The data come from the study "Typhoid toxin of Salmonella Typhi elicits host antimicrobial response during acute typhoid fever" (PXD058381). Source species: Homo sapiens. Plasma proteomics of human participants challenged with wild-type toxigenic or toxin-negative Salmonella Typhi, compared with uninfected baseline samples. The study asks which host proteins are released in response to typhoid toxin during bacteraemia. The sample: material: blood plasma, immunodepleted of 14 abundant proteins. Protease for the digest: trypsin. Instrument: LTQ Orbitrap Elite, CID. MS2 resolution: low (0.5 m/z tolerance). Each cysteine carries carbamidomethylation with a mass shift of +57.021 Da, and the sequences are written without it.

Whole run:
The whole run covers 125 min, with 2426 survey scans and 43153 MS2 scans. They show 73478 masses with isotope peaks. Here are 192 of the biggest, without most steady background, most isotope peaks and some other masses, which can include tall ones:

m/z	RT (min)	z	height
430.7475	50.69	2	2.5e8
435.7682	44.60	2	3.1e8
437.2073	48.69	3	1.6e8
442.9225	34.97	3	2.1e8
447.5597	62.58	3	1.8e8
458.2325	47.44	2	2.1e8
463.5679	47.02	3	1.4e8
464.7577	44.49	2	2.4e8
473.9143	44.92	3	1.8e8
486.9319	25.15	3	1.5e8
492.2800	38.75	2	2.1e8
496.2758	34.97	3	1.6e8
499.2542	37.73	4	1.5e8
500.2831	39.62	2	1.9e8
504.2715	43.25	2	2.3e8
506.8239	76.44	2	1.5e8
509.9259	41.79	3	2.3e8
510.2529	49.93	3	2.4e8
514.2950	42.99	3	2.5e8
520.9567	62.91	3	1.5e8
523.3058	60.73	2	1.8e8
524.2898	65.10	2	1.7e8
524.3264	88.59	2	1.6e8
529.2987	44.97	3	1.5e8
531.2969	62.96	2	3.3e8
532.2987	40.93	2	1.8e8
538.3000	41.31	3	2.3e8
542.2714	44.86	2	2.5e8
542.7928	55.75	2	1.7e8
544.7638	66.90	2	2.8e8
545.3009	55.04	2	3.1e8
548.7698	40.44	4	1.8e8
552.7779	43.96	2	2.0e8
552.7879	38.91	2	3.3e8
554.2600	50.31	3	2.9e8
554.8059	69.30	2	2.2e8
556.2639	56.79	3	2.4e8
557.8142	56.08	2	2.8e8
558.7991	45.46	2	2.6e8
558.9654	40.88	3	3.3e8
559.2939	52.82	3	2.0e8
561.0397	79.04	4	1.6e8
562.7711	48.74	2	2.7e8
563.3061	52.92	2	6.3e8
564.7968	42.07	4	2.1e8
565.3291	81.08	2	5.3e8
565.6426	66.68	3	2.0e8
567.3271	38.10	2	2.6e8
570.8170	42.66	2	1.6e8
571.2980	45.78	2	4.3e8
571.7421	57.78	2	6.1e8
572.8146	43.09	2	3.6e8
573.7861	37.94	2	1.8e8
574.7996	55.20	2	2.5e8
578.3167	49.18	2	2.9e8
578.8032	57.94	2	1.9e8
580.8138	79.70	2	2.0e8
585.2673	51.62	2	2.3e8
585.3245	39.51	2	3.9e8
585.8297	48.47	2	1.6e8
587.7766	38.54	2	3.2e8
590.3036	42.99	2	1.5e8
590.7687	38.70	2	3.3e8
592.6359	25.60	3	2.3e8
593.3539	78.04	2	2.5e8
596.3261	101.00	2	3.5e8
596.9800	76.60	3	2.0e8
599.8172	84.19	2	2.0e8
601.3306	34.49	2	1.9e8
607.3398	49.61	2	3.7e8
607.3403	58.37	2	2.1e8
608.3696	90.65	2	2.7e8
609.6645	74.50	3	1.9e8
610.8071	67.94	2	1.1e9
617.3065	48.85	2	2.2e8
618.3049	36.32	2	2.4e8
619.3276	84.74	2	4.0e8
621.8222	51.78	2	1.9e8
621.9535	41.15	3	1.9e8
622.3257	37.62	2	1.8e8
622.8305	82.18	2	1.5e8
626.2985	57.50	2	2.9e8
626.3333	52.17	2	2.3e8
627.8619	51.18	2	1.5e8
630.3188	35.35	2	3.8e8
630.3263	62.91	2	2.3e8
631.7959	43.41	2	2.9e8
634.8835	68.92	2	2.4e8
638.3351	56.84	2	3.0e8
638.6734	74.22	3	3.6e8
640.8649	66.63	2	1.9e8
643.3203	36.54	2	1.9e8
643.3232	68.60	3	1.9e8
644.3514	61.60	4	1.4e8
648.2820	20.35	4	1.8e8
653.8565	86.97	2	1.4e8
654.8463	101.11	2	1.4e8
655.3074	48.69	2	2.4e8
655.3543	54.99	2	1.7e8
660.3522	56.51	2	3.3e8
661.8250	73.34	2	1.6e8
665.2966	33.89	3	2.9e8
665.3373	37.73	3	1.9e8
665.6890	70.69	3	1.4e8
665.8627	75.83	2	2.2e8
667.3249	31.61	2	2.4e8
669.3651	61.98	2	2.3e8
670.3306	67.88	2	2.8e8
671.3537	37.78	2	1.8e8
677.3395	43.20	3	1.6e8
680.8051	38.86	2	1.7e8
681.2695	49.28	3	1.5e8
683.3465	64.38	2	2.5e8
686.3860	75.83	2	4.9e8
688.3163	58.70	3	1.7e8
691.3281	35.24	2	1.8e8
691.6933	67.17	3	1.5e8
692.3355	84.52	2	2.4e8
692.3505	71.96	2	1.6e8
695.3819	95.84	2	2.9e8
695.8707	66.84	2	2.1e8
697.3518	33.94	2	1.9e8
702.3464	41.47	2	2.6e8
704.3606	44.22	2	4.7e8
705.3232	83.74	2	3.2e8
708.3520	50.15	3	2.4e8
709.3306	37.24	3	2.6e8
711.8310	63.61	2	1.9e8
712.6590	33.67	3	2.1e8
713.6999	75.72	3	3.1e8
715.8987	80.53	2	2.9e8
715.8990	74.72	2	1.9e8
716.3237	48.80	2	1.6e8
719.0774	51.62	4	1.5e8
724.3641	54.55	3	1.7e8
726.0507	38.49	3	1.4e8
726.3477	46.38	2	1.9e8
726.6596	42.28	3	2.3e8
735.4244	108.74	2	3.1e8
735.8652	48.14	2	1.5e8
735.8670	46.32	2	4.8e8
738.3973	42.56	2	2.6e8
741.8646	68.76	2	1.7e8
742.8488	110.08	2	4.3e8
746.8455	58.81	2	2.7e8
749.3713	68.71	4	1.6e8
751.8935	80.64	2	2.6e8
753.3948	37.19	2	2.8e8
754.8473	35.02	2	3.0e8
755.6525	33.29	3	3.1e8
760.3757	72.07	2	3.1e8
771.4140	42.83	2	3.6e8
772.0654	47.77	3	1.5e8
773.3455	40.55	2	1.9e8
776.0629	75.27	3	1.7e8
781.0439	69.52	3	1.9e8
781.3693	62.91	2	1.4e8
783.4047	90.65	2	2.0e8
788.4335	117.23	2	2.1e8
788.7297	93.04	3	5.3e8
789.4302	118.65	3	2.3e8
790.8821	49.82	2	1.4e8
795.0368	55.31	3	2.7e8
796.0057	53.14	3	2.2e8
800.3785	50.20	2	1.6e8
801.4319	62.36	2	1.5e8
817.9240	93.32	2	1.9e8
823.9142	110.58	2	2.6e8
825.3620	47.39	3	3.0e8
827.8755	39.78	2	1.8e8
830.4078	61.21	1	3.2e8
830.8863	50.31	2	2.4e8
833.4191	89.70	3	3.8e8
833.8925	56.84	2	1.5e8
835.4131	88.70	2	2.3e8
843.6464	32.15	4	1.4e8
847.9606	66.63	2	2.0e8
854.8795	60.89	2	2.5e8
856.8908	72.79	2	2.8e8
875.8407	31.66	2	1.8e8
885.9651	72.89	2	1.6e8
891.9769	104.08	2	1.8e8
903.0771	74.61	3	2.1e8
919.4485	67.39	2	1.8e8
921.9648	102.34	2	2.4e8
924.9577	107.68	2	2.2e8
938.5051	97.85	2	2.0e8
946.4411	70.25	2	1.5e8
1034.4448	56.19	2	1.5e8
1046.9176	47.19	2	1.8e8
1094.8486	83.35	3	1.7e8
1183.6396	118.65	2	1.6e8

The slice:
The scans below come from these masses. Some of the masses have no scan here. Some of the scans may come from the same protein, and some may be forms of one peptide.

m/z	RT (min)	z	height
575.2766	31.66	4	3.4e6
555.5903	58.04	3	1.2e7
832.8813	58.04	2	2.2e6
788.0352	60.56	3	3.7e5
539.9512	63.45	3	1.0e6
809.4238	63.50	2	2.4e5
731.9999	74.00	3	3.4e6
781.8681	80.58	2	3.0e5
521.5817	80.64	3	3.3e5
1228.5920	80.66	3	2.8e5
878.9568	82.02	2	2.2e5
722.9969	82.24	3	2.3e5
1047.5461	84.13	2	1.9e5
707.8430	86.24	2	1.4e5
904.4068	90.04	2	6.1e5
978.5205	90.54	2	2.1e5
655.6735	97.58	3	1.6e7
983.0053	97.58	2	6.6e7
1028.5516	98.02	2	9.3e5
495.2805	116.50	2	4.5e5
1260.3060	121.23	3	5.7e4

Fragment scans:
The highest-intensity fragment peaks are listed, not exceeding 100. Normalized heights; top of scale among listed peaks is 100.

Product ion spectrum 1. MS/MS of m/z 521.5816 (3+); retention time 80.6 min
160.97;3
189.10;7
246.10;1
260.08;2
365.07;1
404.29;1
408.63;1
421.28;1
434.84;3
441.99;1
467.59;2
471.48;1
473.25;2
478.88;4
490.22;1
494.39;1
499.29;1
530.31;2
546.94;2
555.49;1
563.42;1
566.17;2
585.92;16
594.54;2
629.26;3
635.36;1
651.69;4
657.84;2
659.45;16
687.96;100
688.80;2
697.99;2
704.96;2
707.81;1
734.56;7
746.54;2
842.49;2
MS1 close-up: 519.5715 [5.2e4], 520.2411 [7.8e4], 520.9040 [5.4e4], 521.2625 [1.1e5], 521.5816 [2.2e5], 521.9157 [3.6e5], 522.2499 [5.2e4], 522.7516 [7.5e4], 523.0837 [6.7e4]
Call: GMGFDVDYDFLKR, almost certain
Source protein: Inter-alpha-trypsin inhibitor heavy chain H2 (ITIH2, P19823)
Ion assignments: y11 2+ 687.96; y9 2+ 585.92; y10 2+ 659.45; b2 189.10; y7 2+ 478.88; a2 160.97

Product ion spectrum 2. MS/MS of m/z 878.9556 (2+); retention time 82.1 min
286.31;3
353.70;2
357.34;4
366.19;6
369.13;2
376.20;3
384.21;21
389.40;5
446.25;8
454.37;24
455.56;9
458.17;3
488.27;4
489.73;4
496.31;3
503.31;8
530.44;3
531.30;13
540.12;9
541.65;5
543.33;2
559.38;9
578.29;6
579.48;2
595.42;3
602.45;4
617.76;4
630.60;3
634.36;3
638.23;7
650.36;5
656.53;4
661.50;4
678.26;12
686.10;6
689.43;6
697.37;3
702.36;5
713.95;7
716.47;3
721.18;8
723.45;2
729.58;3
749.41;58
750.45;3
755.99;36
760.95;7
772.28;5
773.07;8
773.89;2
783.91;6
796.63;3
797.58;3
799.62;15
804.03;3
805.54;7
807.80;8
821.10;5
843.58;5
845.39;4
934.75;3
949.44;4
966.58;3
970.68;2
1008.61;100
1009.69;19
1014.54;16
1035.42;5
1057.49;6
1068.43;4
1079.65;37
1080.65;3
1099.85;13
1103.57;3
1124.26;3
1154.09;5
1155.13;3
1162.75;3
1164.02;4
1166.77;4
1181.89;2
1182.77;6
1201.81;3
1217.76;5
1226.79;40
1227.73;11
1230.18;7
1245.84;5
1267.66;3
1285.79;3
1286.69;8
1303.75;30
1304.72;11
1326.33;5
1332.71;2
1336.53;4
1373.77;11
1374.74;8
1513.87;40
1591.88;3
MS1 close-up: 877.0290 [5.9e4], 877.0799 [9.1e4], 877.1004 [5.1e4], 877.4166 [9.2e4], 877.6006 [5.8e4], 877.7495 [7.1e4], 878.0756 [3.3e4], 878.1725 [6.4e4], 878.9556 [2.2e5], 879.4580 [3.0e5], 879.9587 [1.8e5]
Call: FVHFFAPDNLDPIPK, almost certain
Source protein: Inter-alpha-trypsin inhibitor heavy chain H2 (ITIH2, P19823)
Ion assignments: y9 1008.61; b6 749.41; y11 1226.79; b13 1513.87; y10 1079.65; y13 2+ 755.99; b11 1303.75; y4 454.37; b3 384.21; y9 13C 1009.69; b4 531.30; b5 678.26; b11 13C 1304.72; y12 1373.77; y11 13C 1227.73; y4 13C 455.56; y12 13C 1374.74; b11-NH3 1286.69; a4 503.31; b9-H2O 1057.49; b3-H2O 366.19; a5 650.36; y3 357.34; y14-H2O 1591.88; b6 13C 750.45; y10 13C 1080.65

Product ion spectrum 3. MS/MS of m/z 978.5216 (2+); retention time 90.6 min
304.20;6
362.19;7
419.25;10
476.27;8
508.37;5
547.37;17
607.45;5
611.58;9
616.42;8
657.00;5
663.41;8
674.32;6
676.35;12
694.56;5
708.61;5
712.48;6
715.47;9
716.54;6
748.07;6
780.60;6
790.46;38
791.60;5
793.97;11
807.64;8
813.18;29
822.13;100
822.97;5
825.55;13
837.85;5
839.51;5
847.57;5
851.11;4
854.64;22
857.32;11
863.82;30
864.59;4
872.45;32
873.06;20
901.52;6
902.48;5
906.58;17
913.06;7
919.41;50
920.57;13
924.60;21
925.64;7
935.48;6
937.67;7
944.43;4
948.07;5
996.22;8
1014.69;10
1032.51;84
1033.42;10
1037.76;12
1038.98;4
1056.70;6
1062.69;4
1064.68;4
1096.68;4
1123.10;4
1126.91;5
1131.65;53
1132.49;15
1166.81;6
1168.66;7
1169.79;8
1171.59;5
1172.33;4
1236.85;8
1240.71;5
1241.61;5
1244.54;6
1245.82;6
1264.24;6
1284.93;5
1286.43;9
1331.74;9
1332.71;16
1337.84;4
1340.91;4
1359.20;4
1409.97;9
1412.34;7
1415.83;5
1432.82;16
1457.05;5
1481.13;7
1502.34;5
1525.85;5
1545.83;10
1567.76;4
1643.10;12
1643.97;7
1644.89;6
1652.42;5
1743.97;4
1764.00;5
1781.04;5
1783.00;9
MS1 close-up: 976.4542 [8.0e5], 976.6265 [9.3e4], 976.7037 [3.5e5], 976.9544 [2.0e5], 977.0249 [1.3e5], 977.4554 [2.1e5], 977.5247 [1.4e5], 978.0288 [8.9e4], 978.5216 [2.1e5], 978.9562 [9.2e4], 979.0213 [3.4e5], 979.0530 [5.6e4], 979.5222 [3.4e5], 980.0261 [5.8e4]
Call: IVTPLTSLVIENEAGDER, almost certain
Source protein: Inter-alpha-trypsin inhibitor heavy chain H2 (ITIH2, P19823)
Ion assignments: y15 2+ 822.13; y9 1032.51; y10 1131.65; y8 919.41; y7 790.46; y16 2+ 872.45; y15-H2O 2+ 813.18; b9 924.60; b9-H2O 906.58; y5 547.37; y13 1432.82; y10 13C 1132.49; b8 825.55; y8 13C 920.57; y6 676.35; b10 1037.76; y14 1545.83; y3 419.25; y9 13C 1033.42; b13 1409.97; y12 1331.74; b8-H2O 807.64; y4 476.27; b9 13C 925.64; b11 1166.81; b7 712.48; y8-H2O 901.52; y2 304.20; b17-H2O 1764.00; b7-H2O 694.56; y7 13C 791.60; b6-H2O 607.45; y16 1743.97

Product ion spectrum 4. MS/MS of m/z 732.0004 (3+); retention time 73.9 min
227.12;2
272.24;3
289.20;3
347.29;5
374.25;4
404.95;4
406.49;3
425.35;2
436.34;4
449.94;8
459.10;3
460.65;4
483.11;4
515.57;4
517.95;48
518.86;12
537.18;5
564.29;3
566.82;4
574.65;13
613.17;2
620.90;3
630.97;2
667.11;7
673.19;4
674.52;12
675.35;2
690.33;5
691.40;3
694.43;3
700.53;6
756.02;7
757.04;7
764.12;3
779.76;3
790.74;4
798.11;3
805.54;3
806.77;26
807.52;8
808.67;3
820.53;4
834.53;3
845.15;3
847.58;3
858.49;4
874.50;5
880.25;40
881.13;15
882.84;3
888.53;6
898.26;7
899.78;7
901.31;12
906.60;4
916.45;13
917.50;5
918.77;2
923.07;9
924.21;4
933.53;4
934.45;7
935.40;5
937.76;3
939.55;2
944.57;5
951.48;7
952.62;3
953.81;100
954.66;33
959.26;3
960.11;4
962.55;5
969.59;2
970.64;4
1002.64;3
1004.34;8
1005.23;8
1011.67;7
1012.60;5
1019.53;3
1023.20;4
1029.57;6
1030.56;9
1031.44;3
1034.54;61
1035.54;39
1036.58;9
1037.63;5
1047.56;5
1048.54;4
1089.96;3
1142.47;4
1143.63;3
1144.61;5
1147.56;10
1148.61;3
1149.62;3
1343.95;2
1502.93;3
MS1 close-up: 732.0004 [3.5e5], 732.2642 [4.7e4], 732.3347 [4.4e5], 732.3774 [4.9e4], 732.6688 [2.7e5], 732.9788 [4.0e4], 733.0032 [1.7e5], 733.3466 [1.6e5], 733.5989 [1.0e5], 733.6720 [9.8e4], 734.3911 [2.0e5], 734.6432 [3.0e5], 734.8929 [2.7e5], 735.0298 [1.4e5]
Call: CQFFTYSLLPEDCKEEK, almost certain
Source protein: Plasma kallikrein (KLKB1, P03952)
Ion assignments: y15 2+ 953.81; y8 1034.54; y8 2+ 517.95; y14 2+ 880.25; y8 13C 1035.54; y13 2+ 806.77; y9 2+ 574.65; b7-H2O 916.45; y11 2+ 674.52; y9 1147.56; b8-NH3 1030.56; b7 934.45; y12 2+ 756.02; b8 1047.56; b7 13C 935.40; b15 2+ 960.11; b3 436.34; b8 13C 1048.54; b8-NH3 13C 1031.44; b2 289.20; y9 13C 1148.61; y10 2+ 630.97

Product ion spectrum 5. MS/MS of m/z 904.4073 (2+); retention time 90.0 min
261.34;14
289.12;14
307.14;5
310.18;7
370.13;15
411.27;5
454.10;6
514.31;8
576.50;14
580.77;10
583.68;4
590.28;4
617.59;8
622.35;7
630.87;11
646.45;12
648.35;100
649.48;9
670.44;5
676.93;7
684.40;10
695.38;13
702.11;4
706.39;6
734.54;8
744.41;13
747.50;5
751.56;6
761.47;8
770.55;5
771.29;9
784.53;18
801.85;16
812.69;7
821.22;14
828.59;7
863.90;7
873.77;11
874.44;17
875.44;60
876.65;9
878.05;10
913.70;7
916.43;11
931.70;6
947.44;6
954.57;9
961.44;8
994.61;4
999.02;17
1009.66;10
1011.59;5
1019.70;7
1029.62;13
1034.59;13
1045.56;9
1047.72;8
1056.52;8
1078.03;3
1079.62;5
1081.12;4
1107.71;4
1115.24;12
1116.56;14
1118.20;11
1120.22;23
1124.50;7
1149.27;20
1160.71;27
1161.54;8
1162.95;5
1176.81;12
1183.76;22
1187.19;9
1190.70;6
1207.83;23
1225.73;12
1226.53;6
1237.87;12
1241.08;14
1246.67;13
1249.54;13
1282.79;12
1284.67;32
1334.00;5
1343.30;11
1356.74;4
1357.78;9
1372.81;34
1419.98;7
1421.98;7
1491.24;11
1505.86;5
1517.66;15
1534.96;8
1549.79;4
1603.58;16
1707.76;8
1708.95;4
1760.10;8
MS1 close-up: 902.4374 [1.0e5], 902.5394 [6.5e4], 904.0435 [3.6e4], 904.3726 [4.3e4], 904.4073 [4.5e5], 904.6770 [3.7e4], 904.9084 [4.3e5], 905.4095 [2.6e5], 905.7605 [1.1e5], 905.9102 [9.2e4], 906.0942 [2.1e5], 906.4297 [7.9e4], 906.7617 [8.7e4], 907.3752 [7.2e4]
Compared with scan 4, this peptide measures about 386.18 Da lighter. Recurring here: that scan's b2 and b8. Moved by the same mass: that scan's y8 to 648.35 (y5 here), y9 to 761.47 (y6 here).
Call: CQFFTYSLLPEDCK, almost certain
Source protein: Plasma kallikrein (KLKB1, P03952)
Ion assignments: y5 648.35; y11 1372.81; b9 1160.71; y7 874.44; a2 261.34; b2 289.12; b8-H2O 1029.62; y6-NH3 744.41; y10 1225.73; b7-H2O 916.43; b5 684.40; y5 13C 649.48; y6 761.47; y8 961.44; b9 13C 1161.54; b8 1047.72; y9 1124.50; y10 13C 1226.53; y2 307.14; y9-NH3 1107.71

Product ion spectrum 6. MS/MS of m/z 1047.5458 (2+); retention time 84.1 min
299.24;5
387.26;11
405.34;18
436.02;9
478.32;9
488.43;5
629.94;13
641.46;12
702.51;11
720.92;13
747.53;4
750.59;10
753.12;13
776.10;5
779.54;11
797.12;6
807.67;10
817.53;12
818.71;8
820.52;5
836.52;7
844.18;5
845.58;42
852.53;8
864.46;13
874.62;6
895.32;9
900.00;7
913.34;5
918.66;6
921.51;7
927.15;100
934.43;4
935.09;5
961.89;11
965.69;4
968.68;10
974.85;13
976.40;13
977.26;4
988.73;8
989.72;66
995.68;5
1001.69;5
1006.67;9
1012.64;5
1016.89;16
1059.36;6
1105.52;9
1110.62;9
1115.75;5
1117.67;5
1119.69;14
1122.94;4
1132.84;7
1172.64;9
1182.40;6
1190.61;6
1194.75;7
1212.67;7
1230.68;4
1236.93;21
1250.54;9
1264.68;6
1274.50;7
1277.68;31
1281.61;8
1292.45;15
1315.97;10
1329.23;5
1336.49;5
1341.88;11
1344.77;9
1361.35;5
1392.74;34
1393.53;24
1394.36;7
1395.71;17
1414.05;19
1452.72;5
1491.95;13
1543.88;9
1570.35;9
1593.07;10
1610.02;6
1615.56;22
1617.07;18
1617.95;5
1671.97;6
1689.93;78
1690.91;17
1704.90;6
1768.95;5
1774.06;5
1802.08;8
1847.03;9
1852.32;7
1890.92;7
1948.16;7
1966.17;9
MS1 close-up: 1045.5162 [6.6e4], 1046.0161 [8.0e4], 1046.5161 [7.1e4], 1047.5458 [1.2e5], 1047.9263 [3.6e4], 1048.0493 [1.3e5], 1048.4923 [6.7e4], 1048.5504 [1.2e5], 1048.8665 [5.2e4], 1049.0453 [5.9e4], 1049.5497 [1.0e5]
Call: KIYPTVN[+0.9840]CQPLGMISLMK, almost certain
Source protein: Kininogen-1 (KNG1, P01042)
Ion assignments: y16 2+ 927.15; y15 1689.93; y9 989.72; y15 2+ 845.58; y12 1392.74; y11 1277.68; b3 405.34; y15 13C 1690.91; y13 1491.95; b17 2+ or y17-H2O 2+ 974.85; b7 817.53; b3-H2O 387.26; y7 779.54; b6 702.51; a12 1344.77; y17 1966.17; b9 1105.52; y4 478.32; b15 2+ 852.53; b7 13C 818.71; y15-H2O 2+ 836.52; y8-H2O 874.62; y15-H2O 1671.97; y14 2+ 797.12; y10 1117.67

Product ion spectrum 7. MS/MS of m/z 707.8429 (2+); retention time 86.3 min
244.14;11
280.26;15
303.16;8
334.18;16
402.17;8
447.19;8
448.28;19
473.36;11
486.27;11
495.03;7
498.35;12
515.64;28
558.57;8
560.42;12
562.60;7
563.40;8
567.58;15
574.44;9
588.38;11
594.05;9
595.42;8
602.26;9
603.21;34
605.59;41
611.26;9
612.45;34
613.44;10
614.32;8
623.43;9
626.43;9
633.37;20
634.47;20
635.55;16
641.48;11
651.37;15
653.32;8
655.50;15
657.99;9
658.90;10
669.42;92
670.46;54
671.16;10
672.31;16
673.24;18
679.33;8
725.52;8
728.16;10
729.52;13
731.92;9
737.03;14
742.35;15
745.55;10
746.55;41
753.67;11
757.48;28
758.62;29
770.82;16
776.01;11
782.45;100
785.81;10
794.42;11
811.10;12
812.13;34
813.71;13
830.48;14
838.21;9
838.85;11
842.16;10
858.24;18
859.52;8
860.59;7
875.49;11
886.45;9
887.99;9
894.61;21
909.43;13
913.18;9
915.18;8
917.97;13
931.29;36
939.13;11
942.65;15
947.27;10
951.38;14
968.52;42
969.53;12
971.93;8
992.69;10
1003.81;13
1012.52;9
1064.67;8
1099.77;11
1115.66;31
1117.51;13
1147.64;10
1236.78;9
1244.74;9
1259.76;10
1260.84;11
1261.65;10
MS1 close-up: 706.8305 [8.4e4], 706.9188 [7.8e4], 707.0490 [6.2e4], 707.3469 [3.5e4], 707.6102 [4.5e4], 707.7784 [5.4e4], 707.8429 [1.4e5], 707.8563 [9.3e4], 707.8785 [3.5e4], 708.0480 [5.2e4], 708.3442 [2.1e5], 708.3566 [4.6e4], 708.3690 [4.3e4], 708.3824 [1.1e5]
Call: LGEFWLGNDNIH, almost certain
Source protein: Ficolin-2 (FCN2, Q15485) (or a close relative)
Ion assignments: y7 782.45; y6 669.42; y8 968.52; b6 746.55; y5 612.45; y9 1115.66; b5 633.37; y6-H2O or y11 2+ 651.37; y4 498.35; y8 13C 969.53; b11 1259.76; y5 13C 613.44; y10 1244.74; y9 2+ 558.57; b4 447.19

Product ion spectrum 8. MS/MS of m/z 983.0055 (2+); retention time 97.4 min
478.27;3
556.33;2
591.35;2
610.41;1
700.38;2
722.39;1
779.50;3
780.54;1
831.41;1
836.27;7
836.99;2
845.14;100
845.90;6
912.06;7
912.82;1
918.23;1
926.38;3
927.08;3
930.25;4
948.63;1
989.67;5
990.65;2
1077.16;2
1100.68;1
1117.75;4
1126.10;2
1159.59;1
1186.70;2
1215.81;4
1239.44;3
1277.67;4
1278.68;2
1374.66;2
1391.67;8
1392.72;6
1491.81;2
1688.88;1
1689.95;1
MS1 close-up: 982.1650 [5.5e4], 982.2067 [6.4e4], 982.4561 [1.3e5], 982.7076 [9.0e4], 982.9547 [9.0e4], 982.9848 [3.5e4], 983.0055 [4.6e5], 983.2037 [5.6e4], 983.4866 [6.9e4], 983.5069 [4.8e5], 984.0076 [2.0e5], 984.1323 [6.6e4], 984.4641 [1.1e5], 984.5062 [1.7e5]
Relative to scan 6, this peptide measures about 129.08 Da lighter. Recurring here: scan 6's y4, y7, y9, y10, y11 and y15 2+.
Call: IYPTVNCQPLGMISLMK, almost certain
Source protein: Kininogen-1 (KNG1, P01042)
Ion assignments: y15 2+ 845.14; y12 1391.67; y12 13C 1392.72; y9 989.67; y11 1277.67; y10 1117.75; y4 478.27; y16 2+ 926.38; y7 779.50; y9 13C 990.65; y11 13C 1278.68; b5-H2O 556.33; y5 591.35; b10 1186.70; y6 722.39; b7-NH3 831.41; y7 13C 780.54

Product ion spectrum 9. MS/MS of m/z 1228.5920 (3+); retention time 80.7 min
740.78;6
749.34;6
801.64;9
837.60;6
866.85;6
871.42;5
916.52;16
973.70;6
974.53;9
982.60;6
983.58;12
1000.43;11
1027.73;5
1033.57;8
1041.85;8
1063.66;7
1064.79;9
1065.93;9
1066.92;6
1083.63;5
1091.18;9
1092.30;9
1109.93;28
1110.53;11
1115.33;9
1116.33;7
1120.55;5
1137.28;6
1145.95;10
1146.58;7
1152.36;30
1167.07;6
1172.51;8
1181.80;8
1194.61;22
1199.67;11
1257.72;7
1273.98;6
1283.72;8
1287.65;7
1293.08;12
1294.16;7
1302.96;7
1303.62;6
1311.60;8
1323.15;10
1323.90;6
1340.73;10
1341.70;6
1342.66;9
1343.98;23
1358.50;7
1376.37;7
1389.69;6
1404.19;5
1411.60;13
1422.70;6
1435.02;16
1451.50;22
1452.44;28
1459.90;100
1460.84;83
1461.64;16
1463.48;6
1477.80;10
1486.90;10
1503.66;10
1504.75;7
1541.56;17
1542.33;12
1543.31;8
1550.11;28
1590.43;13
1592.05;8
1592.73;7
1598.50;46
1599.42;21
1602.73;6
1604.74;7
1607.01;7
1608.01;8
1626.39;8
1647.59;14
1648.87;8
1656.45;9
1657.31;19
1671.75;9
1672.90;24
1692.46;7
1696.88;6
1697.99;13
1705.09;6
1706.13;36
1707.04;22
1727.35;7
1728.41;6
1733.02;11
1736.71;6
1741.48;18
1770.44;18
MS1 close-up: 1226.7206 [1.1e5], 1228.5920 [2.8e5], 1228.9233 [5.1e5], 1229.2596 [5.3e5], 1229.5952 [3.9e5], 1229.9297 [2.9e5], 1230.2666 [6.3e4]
Call: NVQFNYPHTSVTDVTQNNFHNYFGGSEIVVAGK, almost certain
Source protein: Inter-alpha-trypsin inhibitor heavy chain H2 (ITIH2, P19823)
Ion assignments: y27 2+ 1459.90; y29 2+ 1598.50; b27 2+ 1550.11; y28 2+ 1541.56; y10 916.52; y26 2+ 1411.60; b8 1000.43; y13 1340.73; b13 1503.66; y14 1477.80; y20 2+ 1091.18; y30 2+ 1671.75; y25 2+ 1342.66; b20 2+ 1172.51; b11 1287.65; b13 13C 1504.75; y11 1063.66; b14 1602.73; b6-NH3 749.34; y13 13C 1341.70

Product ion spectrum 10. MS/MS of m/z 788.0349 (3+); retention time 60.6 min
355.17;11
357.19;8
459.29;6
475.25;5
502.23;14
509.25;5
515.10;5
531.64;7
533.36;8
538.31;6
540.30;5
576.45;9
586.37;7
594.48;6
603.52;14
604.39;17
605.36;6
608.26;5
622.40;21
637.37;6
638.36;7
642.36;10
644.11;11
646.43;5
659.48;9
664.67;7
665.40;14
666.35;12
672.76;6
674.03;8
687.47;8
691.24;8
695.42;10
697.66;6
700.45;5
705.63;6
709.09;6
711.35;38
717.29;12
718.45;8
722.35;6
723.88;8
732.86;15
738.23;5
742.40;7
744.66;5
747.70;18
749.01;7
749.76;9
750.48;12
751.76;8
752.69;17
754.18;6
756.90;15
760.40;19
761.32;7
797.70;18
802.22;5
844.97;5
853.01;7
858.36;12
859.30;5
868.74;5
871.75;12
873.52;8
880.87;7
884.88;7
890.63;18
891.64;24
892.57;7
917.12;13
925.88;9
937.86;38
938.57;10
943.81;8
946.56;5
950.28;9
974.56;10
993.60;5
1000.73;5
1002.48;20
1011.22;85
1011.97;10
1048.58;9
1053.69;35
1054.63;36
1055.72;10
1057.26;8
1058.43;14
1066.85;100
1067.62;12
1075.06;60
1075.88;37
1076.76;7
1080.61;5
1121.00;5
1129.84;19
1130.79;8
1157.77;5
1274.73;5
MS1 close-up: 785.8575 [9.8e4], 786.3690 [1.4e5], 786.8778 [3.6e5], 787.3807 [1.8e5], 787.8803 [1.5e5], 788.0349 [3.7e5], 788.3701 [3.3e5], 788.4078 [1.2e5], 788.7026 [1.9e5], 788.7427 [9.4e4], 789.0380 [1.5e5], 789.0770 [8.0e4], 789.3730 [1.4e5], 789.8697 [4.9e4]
Compared with scan 9, this peptide measures about 1321.67 Da lighter. The peaks in common include that scan's b8. Shifted by that mass, divided by the ion's charge: that scan's y29 2+ to 937.86 (y16 2+ here), y30 2+ to 1011.22 (y17 2+ here).
Call: NVQFNYPHTSVTDVTQNNFH, almost certain
Source protein: Inter-alpha-trypsin inhibitor heavy chain H2 (ITIH2, P19823)
Ion assignments: y17 2+ 1011.22; y18 2+ 1075.06; y16 2+ 937.86; y6 760.40; b13 2+ 752.69; b5 603.52; y13 2+ or y19 3+ 750.48; y18 3+ 717.29; y5-NH3 642.36; y8 974.56; y5 659.48; y6 13C 761.32; b8 1000.73; b14 2+ 802.22

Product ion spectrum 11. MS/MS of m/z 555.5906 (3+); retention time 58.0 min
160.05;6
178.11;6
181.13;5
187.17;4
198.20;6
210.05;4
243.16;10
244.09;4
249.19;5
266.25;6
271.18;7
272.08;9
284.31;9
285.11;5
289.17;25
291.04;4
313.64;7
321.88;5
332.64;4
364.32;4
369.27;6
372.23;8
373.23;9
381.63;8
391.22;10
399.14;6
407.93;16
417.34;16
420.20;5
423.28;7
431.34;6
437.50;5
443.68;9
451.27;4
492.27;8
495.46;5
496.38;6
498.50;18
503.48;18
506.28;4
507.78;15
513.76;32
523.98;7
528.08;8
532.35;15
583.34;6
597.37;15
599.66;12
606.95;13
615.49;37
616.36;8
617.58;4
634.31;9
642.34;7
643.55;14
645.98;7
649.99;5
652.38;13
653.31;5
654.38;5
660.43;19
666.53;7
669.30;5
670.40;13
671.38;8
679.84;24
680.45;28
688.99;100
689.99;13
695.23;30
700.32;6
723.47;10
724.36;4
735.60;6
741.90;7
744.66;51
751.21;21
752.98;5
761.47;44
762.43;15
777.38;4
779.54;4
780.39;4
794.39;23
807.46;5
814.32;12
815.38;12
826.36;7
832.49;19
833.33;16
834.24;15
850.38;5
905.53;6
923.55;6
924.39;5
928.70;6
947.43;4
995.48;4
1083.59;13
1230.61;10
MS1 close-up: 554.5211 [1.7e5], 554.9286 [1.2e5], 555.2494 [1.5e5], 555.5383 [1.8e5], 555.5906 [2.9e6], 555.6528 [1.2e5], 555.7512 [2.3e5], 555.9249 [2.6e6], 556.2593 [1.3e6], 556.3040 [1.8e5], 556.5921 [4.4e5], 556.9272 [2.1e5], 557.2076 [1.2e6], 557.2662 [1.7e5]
Call: CQFFSYATQTFHK, almost certain
Source protein: Plasma kallikrein (KLKB1, P03952)
Ion assignments: y11 2+ 688.99; y6 761.47; y10 2+ 615.49; b2 289.17; y11-H2O 2+ 679.84; y7 832.49; y5 660.43; b8 2+ 503.48; y8 2+ 498.50; y6 13C 762.43; y4 532.35; b5 670.40; b5-H2O 652.38; b2-NH3 272.08; y2 284.31; y6 2+ 381.63; b2-H2O 271.18; y2-H2O 266.25; b4 583.34; y3 431.34; y12 2+ 752.98; y8 995.48

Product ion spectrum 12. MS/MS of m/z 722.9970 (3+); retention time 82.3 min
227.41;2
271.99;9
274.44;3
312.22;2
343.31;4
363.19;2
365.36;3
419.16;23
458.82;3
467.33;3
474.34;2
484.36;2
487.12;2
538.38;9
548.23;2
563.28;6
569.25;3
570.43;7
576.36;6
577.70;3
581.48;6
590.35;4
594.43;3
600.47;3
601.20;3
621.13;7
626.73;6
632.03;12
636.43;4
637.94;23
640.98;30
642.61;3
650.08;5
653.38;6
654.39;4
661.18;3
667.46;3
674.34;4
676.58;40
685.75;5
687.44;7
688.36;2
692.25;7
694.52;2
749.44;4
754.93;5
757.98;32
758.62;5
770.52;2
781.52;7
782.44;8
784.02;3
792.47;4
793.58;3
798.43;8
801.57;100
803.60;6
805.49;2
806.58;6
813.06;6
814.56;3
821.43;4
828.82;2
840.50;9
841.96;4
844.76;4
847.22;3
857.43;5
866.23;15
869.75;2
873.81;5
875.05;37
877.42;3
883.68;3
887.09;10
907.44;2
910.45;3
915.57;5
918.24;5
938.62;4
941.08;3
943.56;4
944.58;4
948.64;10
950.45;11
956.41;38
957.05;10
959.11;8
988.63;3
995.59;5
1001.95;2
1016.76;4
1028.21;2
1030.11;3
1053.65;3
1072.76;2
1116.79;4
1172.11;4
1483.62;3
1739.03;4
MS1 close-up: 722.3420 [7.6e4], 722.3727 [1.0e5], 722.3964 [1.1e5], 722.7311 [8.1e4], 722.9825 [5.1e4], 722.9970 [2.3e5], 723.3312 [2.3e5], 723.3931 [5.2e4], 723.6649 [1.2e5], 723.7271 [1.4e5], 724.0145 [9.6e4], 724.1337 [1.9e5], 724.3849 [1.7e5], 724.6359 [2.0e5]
Call: CQ[-17.0265]FFSYATQTFHKAEYR, highly likely
Source protein: Plasma kallikrein (KLKB1, P03952)
Ion assignments: y13 2+ 801.57; y11 2+ 676.58; y14 2+ 875.05; y12 2+ 757.98; y10 2+ 640.98; b3 419.16; y14-H2O 2+ or y14-NH3 2+ 866.23; y10-H2O 2+ 632.03; y7 950.45; b7 887.09; y15 2+ 948.64; y4 538.38; b2 271.99; b6-H2O 798.43; b5 653.38; b15 2+ 915.57; y9 2+ 590.35; y3 467.33; b12-H2O 1483.62; b4-H2O 548.23

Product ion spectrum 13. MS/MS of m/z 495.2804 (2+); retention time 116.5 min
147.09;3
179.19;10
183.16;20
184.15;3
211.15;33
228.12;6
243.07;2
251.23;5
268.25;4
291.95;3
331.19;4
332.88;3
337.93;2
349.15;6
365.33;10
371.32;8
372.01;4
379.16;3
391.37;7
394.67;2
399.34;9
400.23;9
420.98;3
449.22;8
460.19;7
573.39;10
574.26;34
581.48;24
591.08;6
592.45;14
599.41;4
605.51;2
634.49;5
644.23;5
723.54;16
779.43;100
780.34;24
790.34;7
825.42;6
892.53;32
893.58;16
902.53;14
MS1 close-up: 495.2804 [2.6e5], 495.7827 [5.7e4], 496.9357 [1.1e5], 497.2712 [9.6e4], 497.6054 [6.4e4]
Call: PLGMISLMK, almost certain
Source protein: Kininogen-1 (KNG1, P01042)
Ion assignments: y7 779.43; y5-NH3 574.26; b2 211.15; y8 892.53; y7 13C 780.34; b6-H2O 581.48; a2 183.16; y8 13C 893.58; y5-H2O 573.39; b4 399.34; a4 371.32; y3 391.37; y4-H2O 460.19; b8-H2O 825.42; b3 268.25; b6 599.41; y1 147.09

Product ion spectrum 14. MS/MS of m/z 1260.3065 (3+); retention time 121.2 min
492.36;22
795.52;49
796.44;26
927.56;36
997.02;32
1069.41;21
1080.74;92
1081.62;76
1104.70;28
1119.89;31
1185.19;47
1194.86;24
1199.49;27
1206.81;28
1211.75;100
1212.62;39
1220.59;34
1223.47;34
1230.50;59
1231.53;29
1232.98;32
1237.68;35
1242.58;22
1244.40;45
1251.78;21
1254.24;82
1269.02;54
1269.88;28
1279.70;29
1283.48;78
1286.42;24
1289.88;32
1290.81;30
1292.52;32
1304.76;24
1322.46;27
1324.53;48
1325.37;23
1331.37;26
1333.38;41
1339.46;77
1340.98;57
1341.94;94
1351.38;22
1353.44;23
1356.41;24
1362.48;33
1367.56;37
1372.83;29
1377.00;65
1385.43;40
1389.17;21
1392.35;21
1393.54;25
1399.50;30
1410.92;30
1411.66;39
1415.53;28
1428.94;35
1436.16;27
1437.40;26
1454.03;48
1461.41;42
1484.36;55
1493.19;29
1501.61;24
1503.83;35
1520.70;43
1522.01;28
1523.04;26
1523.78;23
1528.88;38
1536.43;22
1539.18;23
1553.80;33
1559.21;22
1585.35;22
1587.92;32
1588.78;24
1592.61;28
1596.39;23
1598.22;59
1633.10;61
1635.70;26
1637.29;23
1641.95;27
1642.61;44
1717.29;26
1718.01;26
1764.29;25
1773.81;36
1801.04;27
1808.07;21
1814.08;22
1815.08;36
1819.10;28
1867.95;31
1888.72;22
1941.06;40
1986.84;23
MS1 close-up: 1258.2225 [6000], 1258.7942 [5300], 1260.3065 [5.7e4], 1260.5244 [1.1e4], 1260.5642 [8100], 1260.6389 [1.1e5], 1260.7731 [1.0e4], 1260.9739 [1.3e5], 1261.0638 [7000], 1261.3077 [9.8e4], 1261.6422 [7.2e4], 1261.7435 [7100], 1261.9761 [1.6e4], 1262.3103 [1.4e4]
Call: [+27.9949]-LDQIESVITATSANTQLVLETLAQMDDLQDFLSK, less likely
Source protein: Inter-alpha-trypsin inhibitor heavy chain H2 (ITIH2, P19823), if the peptide is right
Ion assignments: y10 1211.75; y9 1080.74; y9 13C 1081.62; y25 2+ 1377.00; b22 2+ 1185.19; y10 13C 1212.62; b32 2+ 1773.81; b23 2+ 1220.59; b21-H2O 2+ 1119.89; y12 1410.92; b28 2+ 1522.01; b31 2+ 1717.29; y13 1523.78; b17 1814.08; b33-H2O 2+ 1808.07; b20-H2O 2+ 1069.41

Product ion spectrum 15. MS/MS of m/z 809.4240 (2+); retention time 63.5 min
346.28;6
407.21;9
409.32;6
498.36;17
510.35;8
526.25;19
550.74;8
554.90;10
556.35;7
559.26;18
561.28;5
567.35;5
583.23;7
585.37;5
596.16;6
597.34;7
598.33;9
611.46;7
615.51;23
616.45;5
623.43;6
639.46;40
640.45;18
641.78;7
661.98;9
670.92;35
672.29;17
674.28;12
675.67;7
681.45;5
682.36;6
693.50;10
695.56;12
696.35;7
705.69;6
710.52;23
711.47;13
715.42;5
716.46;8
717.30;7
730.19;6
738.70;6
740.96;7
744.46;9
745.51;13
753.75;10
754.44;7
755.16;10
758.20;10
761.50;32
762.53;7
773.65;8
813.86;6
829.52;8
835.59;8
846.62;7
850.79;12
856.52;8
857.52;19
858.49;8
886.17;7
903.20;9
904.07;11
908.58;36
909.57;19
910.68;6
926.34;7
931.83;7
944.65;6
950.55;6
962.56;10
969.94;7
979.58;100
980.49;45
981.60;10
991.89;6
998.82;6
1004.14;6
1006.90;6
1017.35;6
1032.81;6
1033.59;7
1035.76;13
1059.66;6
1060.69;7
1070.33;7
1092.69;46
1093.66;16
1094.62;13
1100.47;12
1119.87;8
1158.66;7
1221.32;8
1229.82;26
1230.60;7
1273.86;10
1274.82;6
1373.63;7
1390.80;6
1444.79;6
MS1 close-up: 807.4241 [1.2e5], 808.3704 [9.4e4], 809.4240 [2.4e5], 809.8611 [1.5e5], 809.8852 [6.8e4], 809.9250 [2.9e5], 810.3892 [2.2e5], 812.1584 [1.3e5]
Call: IFQHLAFSDVDVAR, almost certain
Source protein: Plasma kallikrein (KLKB1, P03952)
Ion assignments: y9 979.58; y10 1092.69; y9 13C 980.49; b5 639.46; y8 908.58; y7 761.50; y11 1229.82; y11 2+ 615.51; b6 710.52; b7 857.52; y8 13C 909.57; b4 526.25; b5 13C 640.45; y5 559.26; a4 498.36; y10 13C 1093.66; b6 13C 711.47; y9-NH3 962.56; b6-NH3 693.50; a7 829.52; b7 13C 858.49; y7 13C 762.53; b10 1158.66; a5 611.46; b8 944.65; b9 1059.66

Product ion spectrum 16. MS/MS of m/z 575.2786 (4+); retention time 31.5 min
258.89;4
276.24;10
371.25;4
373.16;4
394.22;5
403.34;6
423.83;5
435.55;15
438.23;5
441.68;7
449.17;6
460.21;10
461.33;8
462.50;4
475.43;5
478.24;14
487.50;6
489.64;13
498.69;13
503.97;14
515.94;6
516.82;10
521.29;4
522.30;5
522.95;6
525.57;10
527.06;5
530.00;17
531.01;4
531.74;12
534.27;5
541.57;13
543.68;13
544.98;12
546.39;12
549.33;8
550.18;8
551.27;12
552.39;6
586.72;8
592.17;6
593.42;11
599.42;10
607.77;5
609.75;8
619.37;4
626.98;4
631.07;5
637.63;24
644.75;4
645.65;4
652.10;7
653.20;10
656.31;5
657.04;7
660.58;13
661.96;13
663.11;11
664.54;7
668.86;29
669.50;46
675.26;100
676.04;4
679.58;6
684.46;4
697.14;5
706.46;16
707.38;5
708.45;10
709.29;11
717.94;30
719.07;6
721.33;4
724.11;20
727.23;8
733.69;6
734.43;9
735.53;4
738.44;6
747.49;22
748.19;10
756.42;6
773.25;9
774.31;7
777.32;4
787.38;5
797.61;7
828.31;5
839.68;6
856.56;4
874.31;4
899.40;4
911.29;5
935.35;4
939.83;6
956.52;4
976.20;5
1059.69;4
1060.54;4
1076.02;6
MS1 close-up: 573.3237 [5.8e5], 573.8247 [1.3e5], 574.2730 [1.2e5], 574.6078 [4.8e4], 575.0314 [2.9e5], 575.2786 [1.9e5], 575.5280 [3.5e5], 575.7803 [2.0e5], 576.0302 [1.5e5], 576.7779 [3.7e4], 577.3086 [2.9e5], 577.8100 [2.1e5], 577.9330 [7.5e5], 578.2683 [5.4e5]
Call: FKLDDDLEHQ[+0.9840]GGHVLDHGHK, highly likely
Source protein: Kininogen-1 (KNG1, P01042)
Ion assignments: y18 3+ 675.26; y17 3+ 637.63; b13 2+ 747.49; y6 706.46; y4 478.24; y12 2+ 661.96; b14 3+ 531.74; y5 or y11 2+ 593.42; y4-H2O 460.21; b2 276.24; b6 734.43; y6 13C 707.38; b6 13C 735.53; b5 619.37

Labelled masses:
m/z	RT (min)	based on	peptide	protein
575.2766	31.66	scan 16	FKLDDDLEHQ[+0.9840]GGHVLDHGHK	KNG1
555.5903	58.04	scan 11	CQFFSYATQTFHK	KLKB1
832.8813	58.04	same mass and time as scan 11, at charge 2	CQFFSYATQTFHK	KLKB1
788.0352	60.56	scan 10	NVQFNYPHTSVTDVTQNNFH	ITIH2
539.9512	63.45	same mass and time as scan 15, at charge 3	IFQHLAFSDVDVAR	KLKB1
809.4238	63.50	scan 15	IFQHLAFSDVDVAR	KLKB1
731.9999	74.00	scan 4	CQFFTYSLLPEDCKEEK	KLKB1
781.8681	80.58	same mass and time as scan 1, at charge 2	GMGFDVDYDFLKR	ITIH2
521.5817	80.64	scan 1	GMGFDVDYDFLKR	ITIH2
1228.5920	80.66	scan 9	NVQFNYPHTSVTDVTQNNFHNYFGGSEIVVAGK	ITIH2
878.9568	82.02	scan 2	FVHFFAPDNLDPIPK	ITIH2
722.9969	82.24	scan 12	CQ[-17.0265]FFSYATQTFHKAEYR	KLKB1
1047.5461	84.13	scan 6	KIYPTVN[+0.9840]CQPLGMISLMK	KNG1
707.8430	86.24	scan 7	LGEFWLGNDNIH	FCN2 (or a close relative)
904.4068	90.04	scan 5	CQFFTYSLLPEDCK	KLKB1
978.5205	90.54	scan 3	IVTPLTSLVIENEAGDER	ITIH2
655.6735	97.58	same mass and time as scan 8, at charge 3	IYPTVNCQPLGMISLMK	KNG1
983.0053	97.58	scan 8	IYPTVNCQPLGMISLMK	KNG1
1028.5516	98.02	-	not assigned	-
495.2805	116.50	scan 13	PLGMISLMK	KNG1
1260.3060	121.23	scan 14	[+27.9949]-LDQIESVITATSANTQLVLETLAQMDDLQDFLSK (only a guess)	ITIH2, if the peptide is right

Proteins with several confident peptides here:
- Scans 1, 2, 3, 9 and 10: 5 peptides of Inter-alpha-trypsin inhibitor heavy chain H2 (ITIH2, P19823). These scans cover residues 295-309, 452-464, 500-532 and 621-638 of its 946 residues. Scan 14 may belong here too.
- Scans 4, 5, 11, 12 and 15: 5 peptides of Plasma kallikrein (KLKB1, P03952). These scans cover residues 147-163, 205-218 and 328-344 of its 638 residues.
- Scans 6, 8, 13 and 16: 4 peptides of Kininogen-1 (KNG1, P01042). These scans cover residues 363-380 and 477-496 of its 644 residues.